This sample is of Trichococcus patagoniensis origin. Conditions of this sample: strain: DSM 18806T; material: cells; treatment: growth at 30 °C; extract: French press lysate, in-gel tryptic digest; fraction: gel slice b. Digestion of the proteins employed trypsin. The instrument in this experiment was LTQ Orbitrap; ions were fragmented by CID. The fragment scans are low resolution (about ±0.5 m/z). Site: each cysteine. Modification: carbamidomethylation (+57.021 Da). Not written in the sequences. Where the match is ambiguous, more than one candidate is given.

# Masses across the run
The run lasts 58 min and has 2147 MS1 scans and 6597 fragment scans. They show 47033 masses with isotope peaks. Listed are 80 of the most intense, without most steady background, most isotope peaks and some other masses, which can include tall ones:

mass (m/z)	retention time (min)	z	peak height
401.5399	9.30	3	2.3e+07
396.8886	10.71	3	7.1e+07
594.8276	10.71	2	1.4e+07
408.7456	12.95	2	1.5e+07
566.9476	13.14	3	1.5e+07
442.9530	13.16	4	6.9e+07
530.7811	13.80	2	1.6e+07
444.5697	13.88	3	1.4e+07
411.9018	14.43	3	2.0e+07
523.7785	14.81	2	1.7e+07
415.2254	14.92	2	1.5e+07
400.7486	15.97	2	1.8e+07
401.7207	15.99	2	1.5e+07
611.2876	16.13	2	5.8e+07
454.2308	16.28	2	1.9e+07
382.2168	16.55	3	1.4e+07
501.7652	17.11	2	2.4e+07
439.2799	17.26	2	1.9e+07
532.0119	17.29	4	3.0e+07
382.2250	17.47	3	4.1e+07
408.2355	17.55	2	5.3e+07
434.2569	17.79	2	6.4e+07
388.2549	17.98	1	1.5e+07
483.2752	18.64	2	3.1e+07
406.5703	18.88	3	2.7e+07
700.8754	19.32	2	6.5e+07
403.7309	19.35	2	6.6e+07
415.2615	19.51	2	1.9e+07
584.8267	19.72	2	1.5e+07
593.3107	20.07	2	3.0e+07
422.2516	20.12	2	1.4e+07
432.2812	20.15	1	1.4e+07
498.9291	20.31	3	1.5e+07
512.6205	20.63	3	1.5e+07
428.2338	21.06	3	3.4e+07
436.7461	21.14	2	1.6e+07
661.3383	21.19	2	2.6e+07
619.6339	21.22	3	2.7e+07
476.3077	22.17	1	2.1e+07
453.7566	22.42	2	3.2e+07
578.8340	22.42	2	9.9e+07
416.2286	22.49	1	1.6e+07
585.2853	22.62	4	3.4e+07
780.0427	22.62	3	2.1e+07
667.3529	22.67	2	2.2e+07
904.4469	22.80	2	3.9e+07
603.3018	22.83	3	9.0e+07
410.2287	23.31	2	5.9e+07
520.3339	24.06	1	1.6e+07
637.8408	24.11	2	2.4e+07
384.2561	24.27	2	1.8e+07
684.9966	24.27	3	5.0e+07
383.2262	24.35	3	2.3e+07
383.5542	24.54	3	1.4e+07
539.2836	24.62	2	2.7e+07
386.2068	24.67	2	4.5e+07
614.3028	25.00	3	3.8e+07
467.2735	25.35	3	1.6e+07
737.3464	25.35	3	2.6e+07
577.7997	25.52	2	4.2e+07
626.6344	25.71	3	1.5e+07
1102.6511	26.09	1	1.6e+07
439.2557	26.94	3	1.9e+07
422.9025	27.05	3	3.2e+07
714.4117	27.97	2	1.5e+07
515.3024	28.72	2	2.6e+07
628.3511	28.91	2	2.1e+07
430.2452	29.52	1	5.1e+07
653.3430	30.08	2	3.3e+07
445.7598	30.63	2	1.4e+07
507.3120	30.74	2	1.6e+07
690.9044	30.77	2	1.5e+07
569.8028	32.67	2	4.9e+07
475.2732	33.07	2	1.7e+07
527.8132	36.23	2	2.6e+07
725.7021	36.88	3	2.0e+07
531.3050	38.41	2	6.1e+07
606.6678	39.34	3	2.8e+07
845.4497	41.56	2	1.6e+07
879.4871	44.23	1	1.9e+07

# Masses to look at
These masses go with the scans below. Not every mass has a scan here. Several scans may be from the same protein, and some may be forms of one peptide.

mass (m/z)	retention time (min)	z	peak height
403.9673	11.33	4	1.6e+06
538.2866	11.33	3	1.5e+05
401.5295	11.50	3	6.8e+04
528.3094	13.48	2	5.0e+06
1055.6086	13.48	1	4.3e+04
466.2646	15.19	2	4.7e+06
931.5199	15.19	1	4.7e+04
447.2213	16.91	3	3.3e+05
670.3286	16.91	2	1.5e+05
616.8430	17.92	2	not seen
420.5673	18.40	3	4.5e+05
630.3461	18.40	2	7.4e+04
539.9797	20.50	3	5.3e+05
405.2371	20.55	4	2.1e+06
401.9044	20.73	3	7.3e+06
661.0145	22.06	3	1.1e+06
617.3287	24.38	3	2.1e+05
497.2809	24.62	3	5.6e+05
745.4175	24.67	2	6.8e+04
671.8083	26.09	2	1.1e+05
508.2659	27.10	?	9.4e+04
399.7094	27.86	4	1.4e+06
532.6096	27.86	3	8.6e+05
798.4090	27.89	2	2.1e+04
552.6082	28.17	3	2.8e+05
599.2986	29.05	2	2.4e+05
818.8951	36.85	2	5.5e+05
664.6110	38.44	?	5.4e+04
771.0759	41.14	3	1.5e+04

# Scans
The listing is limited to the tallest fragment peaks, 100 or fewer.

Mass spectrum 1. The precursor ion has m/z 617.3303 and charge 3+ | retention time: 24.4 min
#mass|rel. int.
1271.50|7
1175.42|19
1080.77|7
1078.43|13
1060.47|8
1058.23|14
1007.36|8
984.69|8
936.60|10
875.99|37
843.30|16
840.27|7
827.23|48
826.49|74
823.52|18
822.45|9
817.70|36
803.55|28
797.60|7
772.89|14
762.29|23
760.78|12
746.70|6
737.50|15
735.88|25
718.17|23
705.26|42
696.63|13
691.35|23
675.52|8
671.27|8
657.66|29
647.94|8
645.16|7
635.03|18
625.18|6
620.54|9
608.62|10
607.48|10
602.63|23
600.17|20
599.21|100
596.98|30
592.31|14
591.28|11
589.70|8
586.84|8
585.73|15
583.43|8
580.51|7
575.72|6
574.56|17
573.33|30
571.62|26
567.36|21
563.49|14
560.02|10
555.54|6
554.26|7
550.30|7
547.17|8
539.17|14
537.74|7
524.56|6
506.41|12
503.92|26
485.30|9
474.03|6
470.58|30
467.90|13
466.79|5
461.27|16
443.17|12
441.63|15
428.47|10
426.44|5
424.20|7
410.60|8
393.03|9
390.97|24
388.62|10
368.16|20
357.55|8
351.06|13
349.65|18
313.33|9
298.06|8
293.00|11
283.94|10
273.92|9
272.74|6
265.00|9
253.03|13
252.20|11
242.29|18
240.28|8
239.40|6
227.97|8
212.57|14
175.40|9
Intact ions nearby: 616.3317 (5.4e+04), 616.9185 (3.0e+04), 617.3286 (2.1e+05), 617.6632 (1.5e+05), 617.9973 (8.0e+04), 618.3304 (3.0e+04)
Peaks accounted for: none made
Matches: no peptide assigned

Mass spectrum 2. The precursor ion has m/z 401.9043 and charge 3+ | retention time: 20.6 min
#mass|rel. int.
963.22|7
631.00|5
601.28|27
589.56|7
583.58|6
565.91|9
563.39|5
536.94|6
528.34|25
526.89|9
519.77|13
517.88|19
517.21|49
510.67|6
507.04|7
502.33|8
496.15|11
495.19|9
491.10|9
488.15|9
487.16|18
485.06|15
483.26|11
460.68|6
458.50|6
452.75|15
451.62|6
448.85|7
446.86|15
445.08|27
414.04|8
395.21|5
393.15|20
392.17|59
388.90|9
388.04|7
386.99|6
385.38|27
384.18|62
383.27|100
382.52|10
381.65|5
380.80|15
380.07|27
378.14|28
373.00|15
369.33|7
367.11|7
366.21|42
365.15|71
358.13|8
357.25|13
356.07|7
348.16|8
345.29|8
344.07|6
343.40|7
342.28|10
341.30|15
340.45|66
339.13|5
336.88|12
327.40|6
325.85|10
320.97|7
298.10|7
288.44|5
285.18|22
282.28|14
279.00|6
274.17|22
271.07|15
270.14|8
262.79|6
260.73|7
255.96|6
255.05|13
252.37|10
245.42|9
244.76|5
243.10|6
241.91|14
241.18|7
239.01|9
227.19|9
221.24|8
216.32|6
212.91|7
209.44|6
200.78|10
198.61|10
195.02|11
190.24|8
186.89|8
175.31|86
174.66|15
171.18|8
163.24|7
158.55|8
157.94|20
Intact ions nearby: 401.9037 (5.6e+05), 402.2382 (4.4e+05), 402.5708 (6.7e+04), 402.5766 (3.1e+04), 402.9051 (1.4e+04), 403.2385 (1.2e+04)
Peaks accounted for: none made
Matches: no reliable match

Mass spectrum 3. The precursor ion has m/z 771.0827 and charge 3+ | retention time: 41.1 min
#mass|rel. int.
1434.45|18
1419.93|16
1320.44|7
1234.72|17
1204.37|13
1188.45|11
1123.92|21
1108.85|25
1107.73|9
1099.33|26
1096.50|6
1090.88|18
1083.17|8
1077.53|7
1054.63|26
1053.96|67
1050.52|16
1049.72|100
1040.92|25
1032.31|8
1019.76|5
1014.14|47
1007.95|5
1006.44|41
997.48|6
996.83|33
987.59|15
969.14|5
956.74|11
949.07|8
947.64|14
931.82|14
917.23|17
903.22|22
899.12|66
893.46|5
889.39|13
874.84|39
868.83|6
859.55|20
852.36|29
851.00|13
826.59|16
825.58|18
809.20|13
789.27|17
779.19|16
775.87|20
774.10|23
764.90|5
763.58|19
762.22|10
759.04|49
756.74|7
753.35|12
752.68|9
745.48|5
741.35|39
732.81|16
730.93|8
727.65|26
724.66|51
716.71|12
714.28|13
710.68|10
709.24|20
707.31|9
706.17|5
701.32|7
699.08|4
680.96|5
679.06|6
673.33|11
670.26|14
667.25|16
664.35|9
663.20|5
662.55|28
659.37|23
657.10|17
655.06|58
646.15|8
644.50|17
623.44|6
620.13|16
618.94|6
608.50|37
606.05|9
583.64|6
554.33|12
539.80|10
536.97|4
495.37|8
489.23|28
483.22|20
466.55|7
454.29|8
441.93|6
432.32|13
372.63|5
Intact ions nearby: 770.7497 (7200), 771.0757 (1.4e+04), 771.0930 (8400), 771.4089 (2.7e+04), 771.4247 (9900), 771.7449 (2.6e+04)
Peaks accounted for: 432.32 is y4, 489.23 is y5 +G, 663.20 is y7 +SS, 659.37 is y13++, 899.12 is y17++, 1006.44 is y20++ +GGT, 1049.72 is y21++ +S, 1107.73 is b11, 554.33 is b11++, 667.25 is b13++ +LL, 724.66 is b14++ +D, 996.83 is b20++, 1054.63 is b21++ +N[Deamidated], 1083.17 is b22++ +G, 969.14 is y19-H2O++
Matches: {"VISGGTDNHLLLLDVTSSGLN[Deamidated]GK": 0.25}
From: Serine hydroxymethyltransferase (glyA, A0A2T5IN50), if the peptide is right

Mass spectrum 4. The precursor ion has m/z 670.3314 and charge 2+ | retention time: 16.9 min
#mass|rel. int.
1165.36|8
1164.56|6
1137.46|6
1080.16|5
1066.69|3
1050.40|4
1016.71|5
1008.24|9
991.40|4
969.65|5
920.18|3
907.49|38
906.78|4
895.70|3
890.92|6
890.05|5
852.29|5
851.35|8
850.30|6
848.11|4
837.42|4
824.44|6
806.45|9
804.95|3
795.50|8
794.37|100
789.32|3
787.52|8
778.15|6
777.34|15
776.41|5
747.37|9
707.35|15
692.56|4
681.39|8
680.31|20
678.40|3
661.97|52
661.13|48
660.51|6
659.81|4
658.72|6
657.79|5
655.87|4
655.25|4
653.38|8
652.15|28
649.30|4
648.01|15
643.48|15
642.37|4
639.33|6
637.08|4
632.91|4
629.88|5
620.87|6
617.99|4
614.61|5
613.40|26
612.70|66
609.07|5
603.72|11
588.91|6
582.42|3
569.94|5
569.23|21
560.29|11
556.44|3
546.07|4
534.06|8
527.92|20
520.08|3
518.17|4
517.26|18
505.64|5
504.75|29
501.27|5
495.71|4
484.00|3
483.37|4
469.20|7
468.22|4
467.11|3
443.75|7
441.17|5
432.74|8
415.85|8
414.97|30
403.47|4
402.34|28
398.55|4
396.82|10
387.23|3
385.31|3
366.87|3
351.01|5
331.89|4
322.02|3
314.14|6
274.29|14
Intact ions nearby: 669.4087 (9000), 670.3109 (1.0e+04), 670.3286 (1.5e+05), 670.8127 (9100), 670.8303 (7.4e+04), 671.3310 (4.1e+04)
Peaks accounted for: 274.29 is y2 +VR, 402.34 is y3 +K, 517.26 is y4 +D, 680.31 is y5 +Y, 794.37 is y6 +N, 907.49 is y7 +I, 504.75 is y8++ +T, 569.23 is y9++ +E, 612.70 is y10++ +S, 776.41 is y6-H2O, 777.34 is y6-NH3, 560.29 is y9-H2O++, 314.14 is b3-H2O, 414.97 is b4-H2O, 661.13 is p-H2O++, 403.47 is y3 M+1, 415.85 is b4-H2O M+1, 681.39 is y5 M+1, 778.15 is y6-NH3 M+1, 795.50 is y6 M+1
Matches: {"DSETINYDKVR": 0.99}
From: Serine hydroxymethyltransferase (glyA, A0A2T5IN50)

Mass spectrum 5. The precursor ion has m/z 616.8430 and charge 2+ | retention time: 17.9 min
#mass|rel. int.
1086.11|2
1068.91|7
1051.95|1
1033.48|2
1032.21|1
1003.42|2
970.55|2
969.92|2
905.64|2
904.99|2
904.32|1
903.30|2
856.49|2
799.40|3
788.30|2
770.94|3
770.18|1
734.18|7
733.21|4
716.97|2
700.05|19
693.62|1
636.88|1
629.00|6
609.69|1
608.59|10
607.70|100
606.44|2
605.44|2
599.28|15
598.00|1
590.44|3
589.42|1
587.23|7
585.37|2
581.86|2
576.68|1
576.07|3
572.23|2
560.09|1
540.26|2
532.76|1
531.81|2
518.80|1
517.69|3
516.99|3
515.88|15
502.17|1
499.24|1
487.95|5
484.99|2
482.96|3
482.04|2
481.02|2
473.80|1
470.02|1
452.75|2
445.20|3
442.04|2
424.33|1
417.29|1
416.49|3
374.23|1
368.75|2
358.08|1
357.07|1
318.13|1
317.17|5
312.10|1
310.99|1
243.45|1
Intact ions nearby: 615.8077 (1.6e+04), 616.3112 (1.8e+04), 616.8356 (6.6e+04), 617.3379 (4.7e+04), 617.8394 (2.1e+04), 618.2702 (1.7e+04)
Peaks accounted for: 317.17 is y3 +AVK, 445.20 is y4 +Q, 587.23 is y6 +AA, 799.40 is y8 +VL, 1033.48 is y10 +SM[Oxidation], 788.30 is b8, 515.88 is b5-NH3 or y5, 700.05 is y7 or b7-NH3, 607.70 is p-H2O++
Matches: {"QASM[Oxidation]VLAAQAVK": 0.99}
From: Phosphate acyltransferase (plsX, A0A2T5IAE9)

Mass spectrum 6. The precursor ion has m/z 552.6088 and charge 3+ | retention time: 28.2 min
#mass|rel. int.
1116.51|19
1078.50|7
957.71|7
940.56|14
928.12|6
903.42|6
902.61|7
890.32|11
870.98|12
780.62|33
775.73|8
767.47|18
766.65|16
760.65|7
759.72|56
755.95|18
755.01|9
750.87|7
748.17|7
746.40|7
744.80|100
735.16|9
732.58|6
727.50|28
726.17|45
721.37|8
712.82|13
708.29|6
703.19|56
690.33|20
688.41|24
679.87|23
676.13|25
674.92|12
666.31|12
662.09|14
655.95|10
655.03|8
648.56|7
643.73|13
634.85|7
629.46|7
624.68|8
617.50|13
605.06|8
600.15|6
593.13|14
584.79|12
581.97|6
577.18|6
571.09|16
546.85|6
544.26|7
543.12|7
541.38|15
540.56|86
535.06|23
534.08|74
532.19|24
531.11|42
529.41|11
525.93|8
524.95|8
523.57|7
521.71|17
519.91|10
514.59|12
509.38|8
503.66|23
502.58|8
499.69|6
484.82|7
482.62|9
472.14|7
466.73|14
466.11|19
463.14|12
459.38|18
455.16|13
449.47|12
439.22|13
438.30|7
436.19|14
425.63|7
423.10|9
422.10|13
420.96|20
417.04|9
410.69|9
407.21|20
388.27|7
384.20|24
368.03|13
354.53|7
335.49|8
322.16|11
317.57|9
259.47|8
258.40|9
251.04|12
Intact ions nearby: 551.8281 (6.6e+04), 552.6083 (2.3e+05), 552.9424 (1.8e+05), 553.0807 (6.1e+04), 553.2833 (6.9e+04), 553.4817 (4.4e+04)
Peaks accounted for: 767.47 is y6, 384.20 is y6++, 466.11 is y7++ +Y, 1116.51 is y8 +W, 703.19 is y11++ +TST, 759.72 is y12++ +L, 251.04 is b2 +HL, 439.22 is b4 +TS, 726.17 is b6 +TW, 708.29 is b6-H2O
Matches: {"HLTSTWYSEFKEK": 0.99}
From: Glycosyl transferase family 1 (C8U37_10243, A0A2T5IQ76)

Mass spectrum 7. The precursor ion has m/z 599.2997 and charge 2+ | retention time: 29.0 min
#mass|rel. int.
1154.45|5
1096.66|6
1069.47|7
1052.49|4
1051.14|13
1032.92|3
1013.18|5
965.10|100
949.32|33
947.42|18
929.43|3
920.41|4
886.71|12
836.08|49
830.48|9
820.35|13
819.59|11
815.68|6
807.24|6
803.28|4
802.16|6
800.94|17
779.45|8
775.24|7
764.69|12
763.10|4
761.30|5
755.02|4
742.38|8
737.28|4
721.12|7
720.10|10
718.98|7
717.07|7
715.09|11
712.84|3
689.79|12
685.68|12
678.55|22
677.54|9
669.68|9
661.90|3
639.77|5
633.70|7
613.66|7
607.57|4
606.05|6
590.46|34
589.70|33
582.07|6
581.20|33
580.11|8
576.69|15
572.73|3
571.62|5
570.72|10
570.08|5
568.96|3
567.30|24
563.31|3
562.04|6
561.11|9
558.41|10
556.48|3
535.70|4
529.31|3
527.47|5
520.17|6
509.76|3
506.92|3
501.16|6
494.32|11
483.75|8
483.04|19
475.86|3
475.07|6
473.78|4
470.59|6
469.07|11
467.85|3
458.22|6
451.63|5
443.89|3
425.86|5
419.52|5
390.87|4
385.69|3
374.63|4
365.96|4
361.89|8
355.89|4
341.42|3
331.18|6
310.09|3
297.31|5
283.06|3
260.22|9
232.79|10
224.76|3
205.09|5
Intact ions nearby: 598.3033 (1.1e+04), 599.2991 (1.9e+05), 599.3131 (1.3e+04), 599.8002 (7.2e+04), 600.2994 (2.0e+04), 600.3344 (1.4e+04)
Peaks accounted for: 836.08 is y8, 965.10 is y9 +E, 483.04 is y9++, 232.79 is b2 +TM, 361.89 is b3 +E, 1051.14 is b10, 720.10 is b7-H2O, 390.87 is a4, 590.46 is p-H2O++
Matches: {"TMEGTAM[Oxidation]SLLK": 0.99}
From: Phosphate acyltransferase (plsX, A0A2T5IAE9)

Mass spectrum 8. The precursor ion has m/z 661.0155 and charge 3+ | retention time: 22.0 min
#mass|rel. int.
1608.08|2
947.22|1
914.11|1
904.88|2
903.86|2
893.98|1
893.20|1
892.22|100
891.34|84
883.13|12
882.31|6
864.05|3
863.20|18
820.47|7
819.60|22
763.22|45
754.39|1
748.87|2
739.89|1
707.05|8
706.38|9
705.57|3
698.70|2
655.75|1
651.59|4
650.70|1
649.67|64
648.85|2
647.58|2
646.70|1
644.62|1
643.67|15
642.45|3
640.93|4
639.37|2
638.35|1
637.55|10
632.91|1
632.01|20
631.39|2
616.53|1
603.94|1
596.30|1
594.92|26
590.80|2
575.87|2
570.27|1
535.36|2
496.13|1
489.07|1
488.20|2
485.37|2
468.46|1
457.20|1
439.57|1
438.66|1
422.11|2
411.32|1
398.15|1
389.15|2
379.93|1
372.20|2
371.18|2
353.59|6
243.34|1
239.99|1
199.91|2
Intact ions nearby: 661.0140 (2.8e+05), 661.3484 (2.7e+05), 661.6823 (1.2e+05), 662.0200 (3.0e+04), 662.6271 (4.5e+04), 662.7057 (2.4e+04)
Peaks accounted for: 705.57 is y6, 353.59 is y6++, 706.38 is y12++, 763.22 is y13++ +L, 819.60 is y14++ +I, 863.20 is y15++ +S, 575.87 is y15+++, 891.34 is y16++ +G, 594.92 is y16+++, 637.55 is y17+++ +Q
Matches: {"AQGSILTNKYAEGYPGRR": 0.80, "AQGSLLTNKYAEGYPGRR": 0.15}
From: Serine hydroxymethyltransferase (glyA, A0A2T5IN50)

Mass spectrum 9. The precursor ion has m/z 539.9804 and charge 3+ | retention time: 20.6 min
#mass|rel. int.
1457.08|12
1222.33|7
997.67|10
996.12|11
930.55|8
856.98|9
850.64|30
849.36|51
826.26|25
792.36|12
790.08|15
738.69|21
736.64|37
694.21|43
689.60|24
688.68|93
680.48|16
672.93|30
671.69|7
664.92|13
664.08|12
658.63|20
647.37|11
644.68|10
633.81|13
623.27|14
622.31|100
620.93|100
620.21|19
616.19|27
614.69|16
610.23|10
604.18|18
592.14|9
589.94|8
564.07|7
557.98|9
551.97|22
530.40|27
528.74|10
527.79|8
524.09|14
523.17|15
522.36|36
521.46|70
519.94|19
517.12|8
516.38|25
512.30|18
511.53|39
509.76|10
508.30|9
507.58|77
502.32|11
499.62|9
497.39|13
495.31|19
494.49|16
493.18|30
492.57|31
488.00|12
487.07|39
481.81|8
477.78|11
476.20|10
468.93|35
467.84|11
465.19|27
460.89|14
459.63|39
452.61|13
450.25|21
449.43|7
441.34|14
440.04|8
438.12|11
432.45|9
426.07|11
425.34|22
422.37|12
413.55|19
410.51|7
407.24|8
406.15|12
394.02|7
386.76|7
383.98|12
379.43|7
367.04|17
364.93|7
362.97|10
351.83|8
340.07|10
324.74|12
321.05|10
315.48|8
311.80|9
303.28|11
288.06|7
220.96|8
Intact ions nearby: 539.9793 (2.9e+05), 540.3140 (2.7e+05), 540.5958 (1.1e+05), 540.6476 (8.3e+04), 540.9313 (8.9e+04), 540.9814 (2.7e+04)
Peaks accounted for: 622.31 is y5, 311.80 is y5++, 826.26 is y7 +GF, 413.55 is y7++, 477.78 is y8++ +Q, 528.74 is y9++ +T, 620.21 is y11++ +AI, 688.68 is y12++ +H, 459.63 is y12+++, 738.69 is y13++ +V, 492.57 is y13+++, 516.38 is y14+++ +A, 450.25 is b5, 792.36 is b8 +ITQ, 849.36 is b9 +G, 425.34 is b9++, 736.64 is b14++, 604.18 is b12++ or y5-H2O, 623.27 is y5 M+1
Matches: {"AAVHAITQGFPLHKK": 0.99}
From: Serine hydroxymethyltransferase (glyA, A0A2T5IN50)

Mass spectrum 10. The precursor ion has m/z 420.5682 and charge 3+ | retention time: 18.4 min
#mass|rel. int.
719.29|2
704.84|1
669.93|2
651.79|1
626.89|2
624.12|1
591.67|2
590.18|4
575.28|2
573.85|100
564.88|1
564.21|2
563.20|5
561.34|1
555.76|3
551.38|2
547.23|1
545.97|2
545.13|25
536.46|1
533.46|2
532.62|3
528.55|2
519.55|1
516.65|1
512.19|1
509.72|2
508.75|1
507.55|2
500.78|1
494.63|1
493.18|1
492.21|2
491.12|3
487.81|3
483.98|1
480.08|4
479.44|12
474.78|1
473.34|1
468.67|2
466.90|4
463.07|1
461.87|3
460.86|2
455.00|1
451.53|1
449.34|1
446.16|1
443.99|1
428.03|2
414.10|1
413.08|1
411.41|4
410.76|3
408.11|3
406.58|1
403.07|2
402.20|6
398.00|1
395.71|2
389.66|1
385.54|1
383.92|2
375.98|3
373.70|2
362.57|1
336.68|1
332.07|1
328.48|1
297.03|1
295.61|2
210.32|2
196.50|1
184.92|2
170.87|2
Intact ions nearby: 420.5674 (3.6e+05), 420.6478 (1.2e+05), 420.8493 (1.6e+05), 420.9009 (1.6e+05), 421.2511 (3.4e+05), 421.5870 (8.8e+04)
Peaks accounted for: 491.12 is y4, 590.18 is y5 +V, 509.72 is y9++, 545.13 is y10++ +A, 573.85 is y11++ +G, 170.87 is b2 +IG
Matches: {"IGAGEIEVDTKK": 0.99}
From: Glycosyl transferase family 1 (C8U37_10243, A0A2T5IQ76)

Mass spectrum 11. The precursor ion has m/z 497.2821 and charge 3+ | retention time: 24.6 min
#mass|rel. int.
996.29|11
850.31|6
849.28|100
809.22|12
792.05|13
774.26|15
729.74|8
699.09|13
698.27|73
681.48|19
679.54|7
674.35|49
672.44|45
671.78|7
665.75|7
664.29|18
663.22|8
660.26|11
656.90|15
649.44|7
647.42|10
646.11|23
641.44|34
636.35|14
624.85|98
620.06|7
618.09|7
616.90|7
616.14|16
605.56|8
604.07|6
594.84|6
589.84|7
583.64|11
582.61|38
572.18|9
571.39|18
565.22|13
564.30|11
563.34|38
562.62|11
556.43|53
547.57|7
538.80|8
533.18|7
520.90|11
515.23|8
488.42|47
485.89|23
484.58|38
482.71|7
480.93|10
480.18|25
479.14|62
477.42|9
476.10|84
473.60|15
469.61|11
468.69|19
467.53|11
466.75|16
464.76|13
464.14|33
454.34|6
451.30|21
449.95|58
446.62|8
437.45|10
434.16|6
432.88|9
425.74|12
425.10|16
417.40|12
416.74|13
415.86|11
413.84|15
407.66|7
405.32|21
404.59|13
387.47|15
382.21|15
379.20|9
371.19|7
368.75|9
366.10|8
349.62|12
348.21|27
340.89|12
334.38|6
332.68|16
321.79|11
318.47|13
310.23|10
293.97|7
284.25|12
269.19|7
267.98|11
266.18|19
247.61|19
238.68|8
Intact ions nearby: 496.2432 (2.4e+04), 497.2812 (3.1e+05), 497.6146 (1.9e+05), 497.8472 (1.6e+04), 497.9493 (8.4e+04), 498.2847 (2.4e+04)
Relative to scan 9, the neutral mass is about 128.09 Da lighter. The peaks in common include scan 9's b9 and b9++. Shifted by that mass, divided by the ion's charge: that scan's b8 to 664.29 (b7 here), b14++ to 672.44 (b13++ here), y7 to 698.27 (y6 here), y8++ to 413.84 (y7++ here), y11++ to 556.43 (y10++ here).
Peaks accounted for: 284.25 is y2 +HK, 641.44 is y5 +FPL, 698.27 is y6 +G, 413.84 is y7++ +Q, 464.14 is y8++ +T, 520.90 is y9++ +I, 556.43 is y10++ +A, 624.85 is y11++ +H, 674.35 is y12++ +V, 563.34 is b6, 664.29 is b7 +T, 332.68 is b7++, 849.28 is b9 +QG, 425.10 is b9++, 996.29 is b10 +F, 672.44 is b13++ +PLH, 476.10 is y4-H2O, 379.20 is b4 or y3-H2O, 449.95 is y12+++ or b5, 564.30 is b6 M+1, 699.09 is y6 M+1, 850.31 is b9 M+1
Matches: {"AAVHAITQGFPLHK": 0.99}
From: Serine hydroxymethyltransferase (glyA, A0A2T5IN50)

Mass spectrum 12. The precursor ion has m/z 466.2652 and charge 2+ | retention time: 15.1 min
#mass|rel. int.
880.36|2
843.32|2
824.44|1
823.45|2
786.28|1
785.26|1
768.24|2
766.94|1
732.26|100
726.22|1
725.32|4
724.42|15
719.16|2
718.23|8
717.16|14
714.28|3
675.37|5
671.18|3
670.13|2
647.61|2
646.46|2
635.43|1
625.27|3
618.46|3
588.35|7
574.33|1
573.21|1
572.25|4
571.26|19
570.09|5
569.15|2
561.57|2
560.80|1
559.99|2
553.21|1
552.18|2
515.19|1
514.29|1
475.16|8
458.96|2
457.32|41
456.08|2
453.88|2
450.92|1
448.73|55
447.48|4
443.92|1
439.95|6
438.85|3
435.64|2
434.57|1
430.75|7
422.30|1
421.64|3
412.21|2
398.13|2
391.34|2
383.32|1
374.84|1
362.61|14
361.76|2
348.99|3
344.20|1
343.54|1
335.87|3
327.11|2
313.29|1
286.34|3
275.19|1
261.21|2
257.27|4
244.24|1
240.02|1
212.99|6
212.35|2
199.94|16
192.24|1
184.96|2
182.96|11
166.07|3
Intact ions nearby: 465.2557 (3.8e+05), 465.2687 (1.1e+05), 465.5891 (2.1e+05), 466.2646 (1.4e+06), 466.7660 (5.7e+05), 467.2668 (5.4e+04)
Peaks accounted for: 261.21 is y2 +NK, 475.16 is y4 +LT, 588.35 is y5 +I, 675.37 is y6 +S, 732.26 is y7 +G, 430.75 is y8++ +Q, 199.94 is b2 +AQ, 671.18 is b7, 571.26 is y5-NH3, 714.28 is y7-H2O, 182.96 is b2-NH3, 327.11 is b4-NH3, 457.32 is p-H2O++, 572.25 is y5-NH3 M+1
Matches: {"AQGSILTNK": 0.85, "AQGSLLTNK": 0.15}
From: Serine hydroxymethyltransferase (glyA, A0A2T5IN50)

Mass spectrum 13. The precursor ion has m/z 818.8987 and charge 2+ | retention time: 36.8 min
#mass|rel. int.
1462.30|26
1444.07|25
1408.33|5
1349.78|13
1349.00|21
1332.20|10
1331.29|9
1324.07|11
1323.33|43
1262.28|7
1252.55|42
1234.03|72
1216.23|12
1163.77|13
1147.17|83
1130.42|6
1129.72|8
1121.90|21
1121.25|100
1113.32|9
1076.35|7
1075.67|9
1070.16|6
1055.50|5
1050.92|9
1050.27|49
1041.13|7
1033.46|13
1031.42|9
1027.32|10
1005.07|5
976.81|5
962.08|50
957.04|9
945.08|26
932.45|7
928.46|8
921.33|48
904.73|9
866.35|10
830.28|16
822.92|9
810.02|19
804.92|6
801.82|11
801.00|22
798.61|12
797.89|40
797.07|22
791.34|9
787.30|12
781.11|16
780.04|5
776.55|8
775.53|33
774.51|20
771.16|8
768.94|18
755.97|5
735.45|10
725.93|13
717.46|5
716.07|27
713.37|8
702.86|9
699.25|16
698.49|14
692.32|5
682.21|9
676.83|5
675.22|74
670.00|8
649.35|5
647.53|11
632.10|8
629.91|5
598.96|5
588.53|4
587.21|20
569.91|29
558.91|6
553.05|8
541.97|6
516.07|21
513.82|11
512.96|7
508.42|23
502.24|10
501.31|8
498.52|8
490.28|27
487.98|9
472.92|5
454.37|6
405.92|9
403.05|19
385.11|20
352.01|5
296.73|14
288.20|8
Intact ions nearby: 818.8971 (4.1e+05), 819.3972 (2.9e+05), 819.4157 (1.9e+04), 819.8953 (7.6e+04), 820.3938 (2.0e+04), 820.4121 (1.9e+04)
Peaks accounted for: 288.20 is y2 +LR, 403.05 is y3 +D, 490.28 is y4 +S, 675.22 is y6 +NA, 921.33 is y8 +VF, 1050.27 is y9 +E, 1121.25 is y10 +A, 1252.55 is y11 +M, 1323.33 is y12 +A, 385.11 is b4, 516.07 is b5 +M, 587.21 is b6 +A, 716.07 is b7 +E, 962.08 is b9 +VF, 1076.35 is b10 +N, 1147.17 is b11 +A, 797.07 is b8-H2O, 1130.42 is b11-NH3, 1331.29 is b13-H2O, 487.98 is a5, 810.02 is p-H2O++
Matches: {"NAQAMAEVFNASDLR": 0.99}
From: Serine hydroxymethyltransferase (glyA, A0A2T5IN50)

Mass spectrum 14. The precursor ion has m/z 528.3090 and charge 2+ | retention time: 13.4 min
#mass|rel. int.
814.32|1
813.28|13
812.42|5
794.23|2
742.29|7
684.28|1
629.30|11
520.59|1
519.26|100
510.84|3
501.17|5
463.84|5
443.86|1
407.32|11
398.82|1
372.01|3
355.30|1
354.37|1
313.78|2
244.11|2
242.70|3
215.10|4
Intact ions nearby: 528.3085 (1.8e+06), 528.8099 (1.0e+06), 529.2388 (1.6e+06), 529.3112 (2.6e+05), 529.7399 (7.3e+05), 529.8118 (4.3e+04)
Peaks accounted for: 244.11 is y2 +PK, 372.01 is y3 +Q, 501.17 is y4 +E, 629.30 is y5 +K, 742.29 is y6 +L, 813.28 is y7 +A, 407.32 is y7++, 463.84 is y8++ +I, 684.28 is b6, 812.42 is b7 +Q, 794.23 is b7-H2O, 215.10 is a2, 519.26 is p-H2O++, 814.32 is y7 M+1
Matches: {"EIALKEQPK": 0.99}
From: Serine hydroxymethyltransferase (glyA, A0A2T5IN50)

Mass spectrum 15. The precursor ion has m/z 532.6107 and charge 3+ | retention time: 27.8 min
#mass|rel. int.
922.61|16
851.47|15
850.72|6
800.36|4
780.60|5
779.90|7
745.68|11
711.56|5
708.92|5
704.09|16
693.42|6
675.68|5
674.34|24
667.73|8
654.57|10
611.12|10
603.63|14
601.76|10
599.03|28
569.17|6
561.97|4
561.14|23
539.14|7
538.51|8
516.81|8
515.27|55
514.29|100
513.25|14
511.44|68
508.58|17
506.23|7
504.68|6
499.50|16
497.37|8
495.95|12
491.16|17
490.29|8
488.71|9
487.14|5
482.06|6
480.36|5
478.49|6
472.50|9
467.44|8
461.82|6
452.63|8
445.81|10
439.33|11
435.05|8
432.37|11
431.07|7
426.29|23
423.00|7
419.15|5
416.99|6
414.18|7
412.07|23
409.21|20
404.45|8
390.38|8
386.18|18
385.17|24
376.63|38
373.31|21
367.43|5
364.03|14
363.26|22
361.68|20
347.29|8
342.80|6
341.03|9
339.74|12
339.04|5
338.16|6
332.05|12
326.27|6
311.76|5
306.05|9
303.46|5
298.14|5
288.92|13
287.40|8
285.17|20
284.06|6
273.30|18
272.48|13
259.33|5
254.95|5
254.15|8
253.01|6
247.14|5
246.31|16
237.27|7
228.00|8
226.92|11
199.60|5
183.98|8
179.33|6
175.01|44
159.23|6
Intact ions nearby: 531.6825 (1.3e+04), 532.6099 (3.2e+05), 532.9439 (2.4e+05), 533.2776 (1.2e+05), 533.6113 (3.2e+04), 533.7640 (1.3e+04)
Peaks accounted for: 175.01 is y1 +R, 432.37 is y3 +KE, 561.14 is y4 +E, 674.34 is y5 +I, 373.31 is y6++ +A, 603.63 is y10++, 851.47 is b7, 426.29 is b7++, 461.82 is b8++ +A, 414.18 is y3-H2O, 561.97 is y4 M+1
Matches: {"M[Oxidation]DKELFAAIEKER": 0.99}
From: Serine hydroxymethyltransferase (glyA, A0A2T5IN50)

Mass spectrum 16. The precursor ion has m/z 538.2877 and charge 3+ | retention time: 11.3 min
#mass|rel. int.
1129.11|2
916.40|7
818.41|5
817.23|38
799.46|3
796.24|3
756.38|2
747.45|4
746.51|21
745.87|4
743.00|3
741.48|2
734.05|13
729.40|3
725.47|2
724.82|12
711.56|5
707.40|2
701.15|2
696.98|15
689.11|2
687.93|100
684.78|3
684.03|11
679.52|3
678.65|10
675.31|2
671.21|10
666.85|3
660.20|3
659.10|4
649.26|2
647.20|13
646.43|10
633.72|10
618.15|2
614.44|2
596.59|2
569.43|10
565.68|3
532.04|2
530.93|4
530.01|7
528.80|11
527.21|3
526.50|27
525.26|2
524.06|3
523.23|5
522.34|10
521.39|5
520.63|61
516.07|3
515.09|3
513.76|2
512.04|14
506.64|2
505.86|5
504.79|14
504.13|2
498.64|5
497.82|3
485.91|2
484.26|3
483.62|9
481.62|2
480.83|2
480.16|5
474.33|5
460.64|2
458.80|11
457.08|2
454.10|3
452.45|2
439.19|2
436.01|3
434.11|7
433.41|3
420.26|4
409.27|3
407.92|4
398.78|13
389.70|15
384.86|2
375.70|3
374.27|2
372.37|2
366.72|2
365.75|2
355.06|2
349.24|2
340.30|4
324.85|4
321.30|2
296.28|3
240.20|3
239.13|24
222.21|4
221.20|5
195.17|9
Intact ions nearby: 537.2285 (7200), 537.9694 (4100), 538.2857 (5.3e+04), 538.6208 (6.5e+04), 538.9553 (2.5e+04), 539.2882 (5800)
Peaks accounted for: 484.26 is y4, 647.20 is y5 +Y, 746.51 is y6 +V, 817.23 is y7 +A, 409.27 is y7++, 916.40 is y8 +V, 458.80 is y8++, 687.93 is y13++, 756.38 is y14++ +H, 504.79 is y14+++, 239.13 is b2 +TH, 454.10 is b5 +GSA, 796.24 is b8 +DKV, 398.78 is b8++, 483.62 is b10++ +AV, 633.72 is b12++ +YH, 684.03 is b13++ +T, 734.05 is b14++ +V, 389.70 is b8-H2O++, 724.82 is b14-H2O++, 747.45 is y6 M+1, 818.41 is y7 M+1
Matches: {"THGSADKVAVYHTVK": 0.99}
From: Phosphate acyltransferase (plsX, A0A2T5IAE9)

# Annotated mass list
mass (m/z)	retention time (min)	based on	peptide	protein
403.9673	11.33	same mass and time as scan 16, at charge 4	THGSADKVAVYHTVK	plsX
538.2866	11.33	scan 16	THGSADKVAVYHTVK	plsX
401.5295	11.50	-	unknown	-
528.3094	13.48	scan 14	EIALKEQPK	glyA
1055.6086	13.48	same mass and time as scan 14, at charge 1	EIALKEQPK	glyA
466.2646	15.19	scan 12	AQGSILTNK	glyA
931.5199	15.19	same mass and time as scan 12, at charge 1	AQGSILTNK	glyA
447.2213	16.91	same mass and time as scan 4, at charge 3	DSETINYDKVR	glyA
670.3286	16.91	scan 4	DSETINYDKVR	glyA
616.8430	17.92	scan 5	QASM[Oxidation]VLAAQAVK	plsX
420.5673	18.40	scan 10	IGAGEIEVDTKK	Glycosyl transferase family 1 (A0A2T5IQ76)
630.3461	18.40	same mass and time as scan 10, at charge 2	IGAGEIEVDTKK	Glycosyl transferase family 1 (A0A2T5IQ76)
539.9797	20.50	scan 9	AAVHAITQGFPLHKK	glyA
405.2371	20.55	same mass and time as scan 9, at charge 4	AAVHAITQGFPLHKK	glyA
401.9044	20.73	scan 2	unknown	-
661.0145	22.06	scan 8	AQGSILTNKYAEGYPGRR (I or L uncertain)	glyA
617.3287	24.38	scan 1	unknown	-
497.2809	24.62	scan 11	AAVHAITQGFPLHK	glyA
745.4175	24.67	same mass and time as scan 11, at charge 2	AAVHAITQGFPLHK	glyA
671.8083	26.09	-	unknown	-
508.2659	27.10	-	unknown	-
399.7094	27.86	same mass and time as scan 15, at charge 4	M[Oxidation]DKELFAAIEKER	glyA
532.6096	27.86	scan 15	M[Oxidation]DKELFAAIEKER	glyA
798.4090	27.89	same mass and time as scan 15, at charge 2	M[Oxidation]DKELFAAIEKER	glyA
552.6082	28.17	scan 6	HLTSTWYSEFKEK	Glycosyl transferase family 1 (A0A2T5IQ76)
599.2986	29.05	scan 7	TMEGTAM[Oxidation]SLLK	plsX
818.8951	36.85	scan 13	NAQAMAEVFNASDLR	glyA
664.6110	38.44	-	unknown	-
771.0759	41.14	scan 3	VISGGTDNHLLLLDVTSSGLN[Deamidated]GK (only a guess)	glyA, if the peptide is right

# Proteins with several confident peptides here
- Scans 4, 8, 9, 11, 12, 13, 14 and 15: 8 peptides of Serine hydroxymethyltransferase (glyA, A0A2T5IN50). These scans cover residues 1-13, 36-53, 140-159, 282-296 and 392-406 of its 412 residues. Scan 3 may belong here too.
- Scans 5, 7 and 16: 3 peptides of Phosphate acyltransferase (plsX, A0A2T5IAE9). These scans cover residues 80-91, 239-249 and 300-314 of its 346 residues.
- Scans 6 and 10: 2 peptides of Glycosyl transferase family 1 (C8U37_10243, A0A2T5IQ76). These scans cover residues 299-310 and 318-330 of its 336 residues.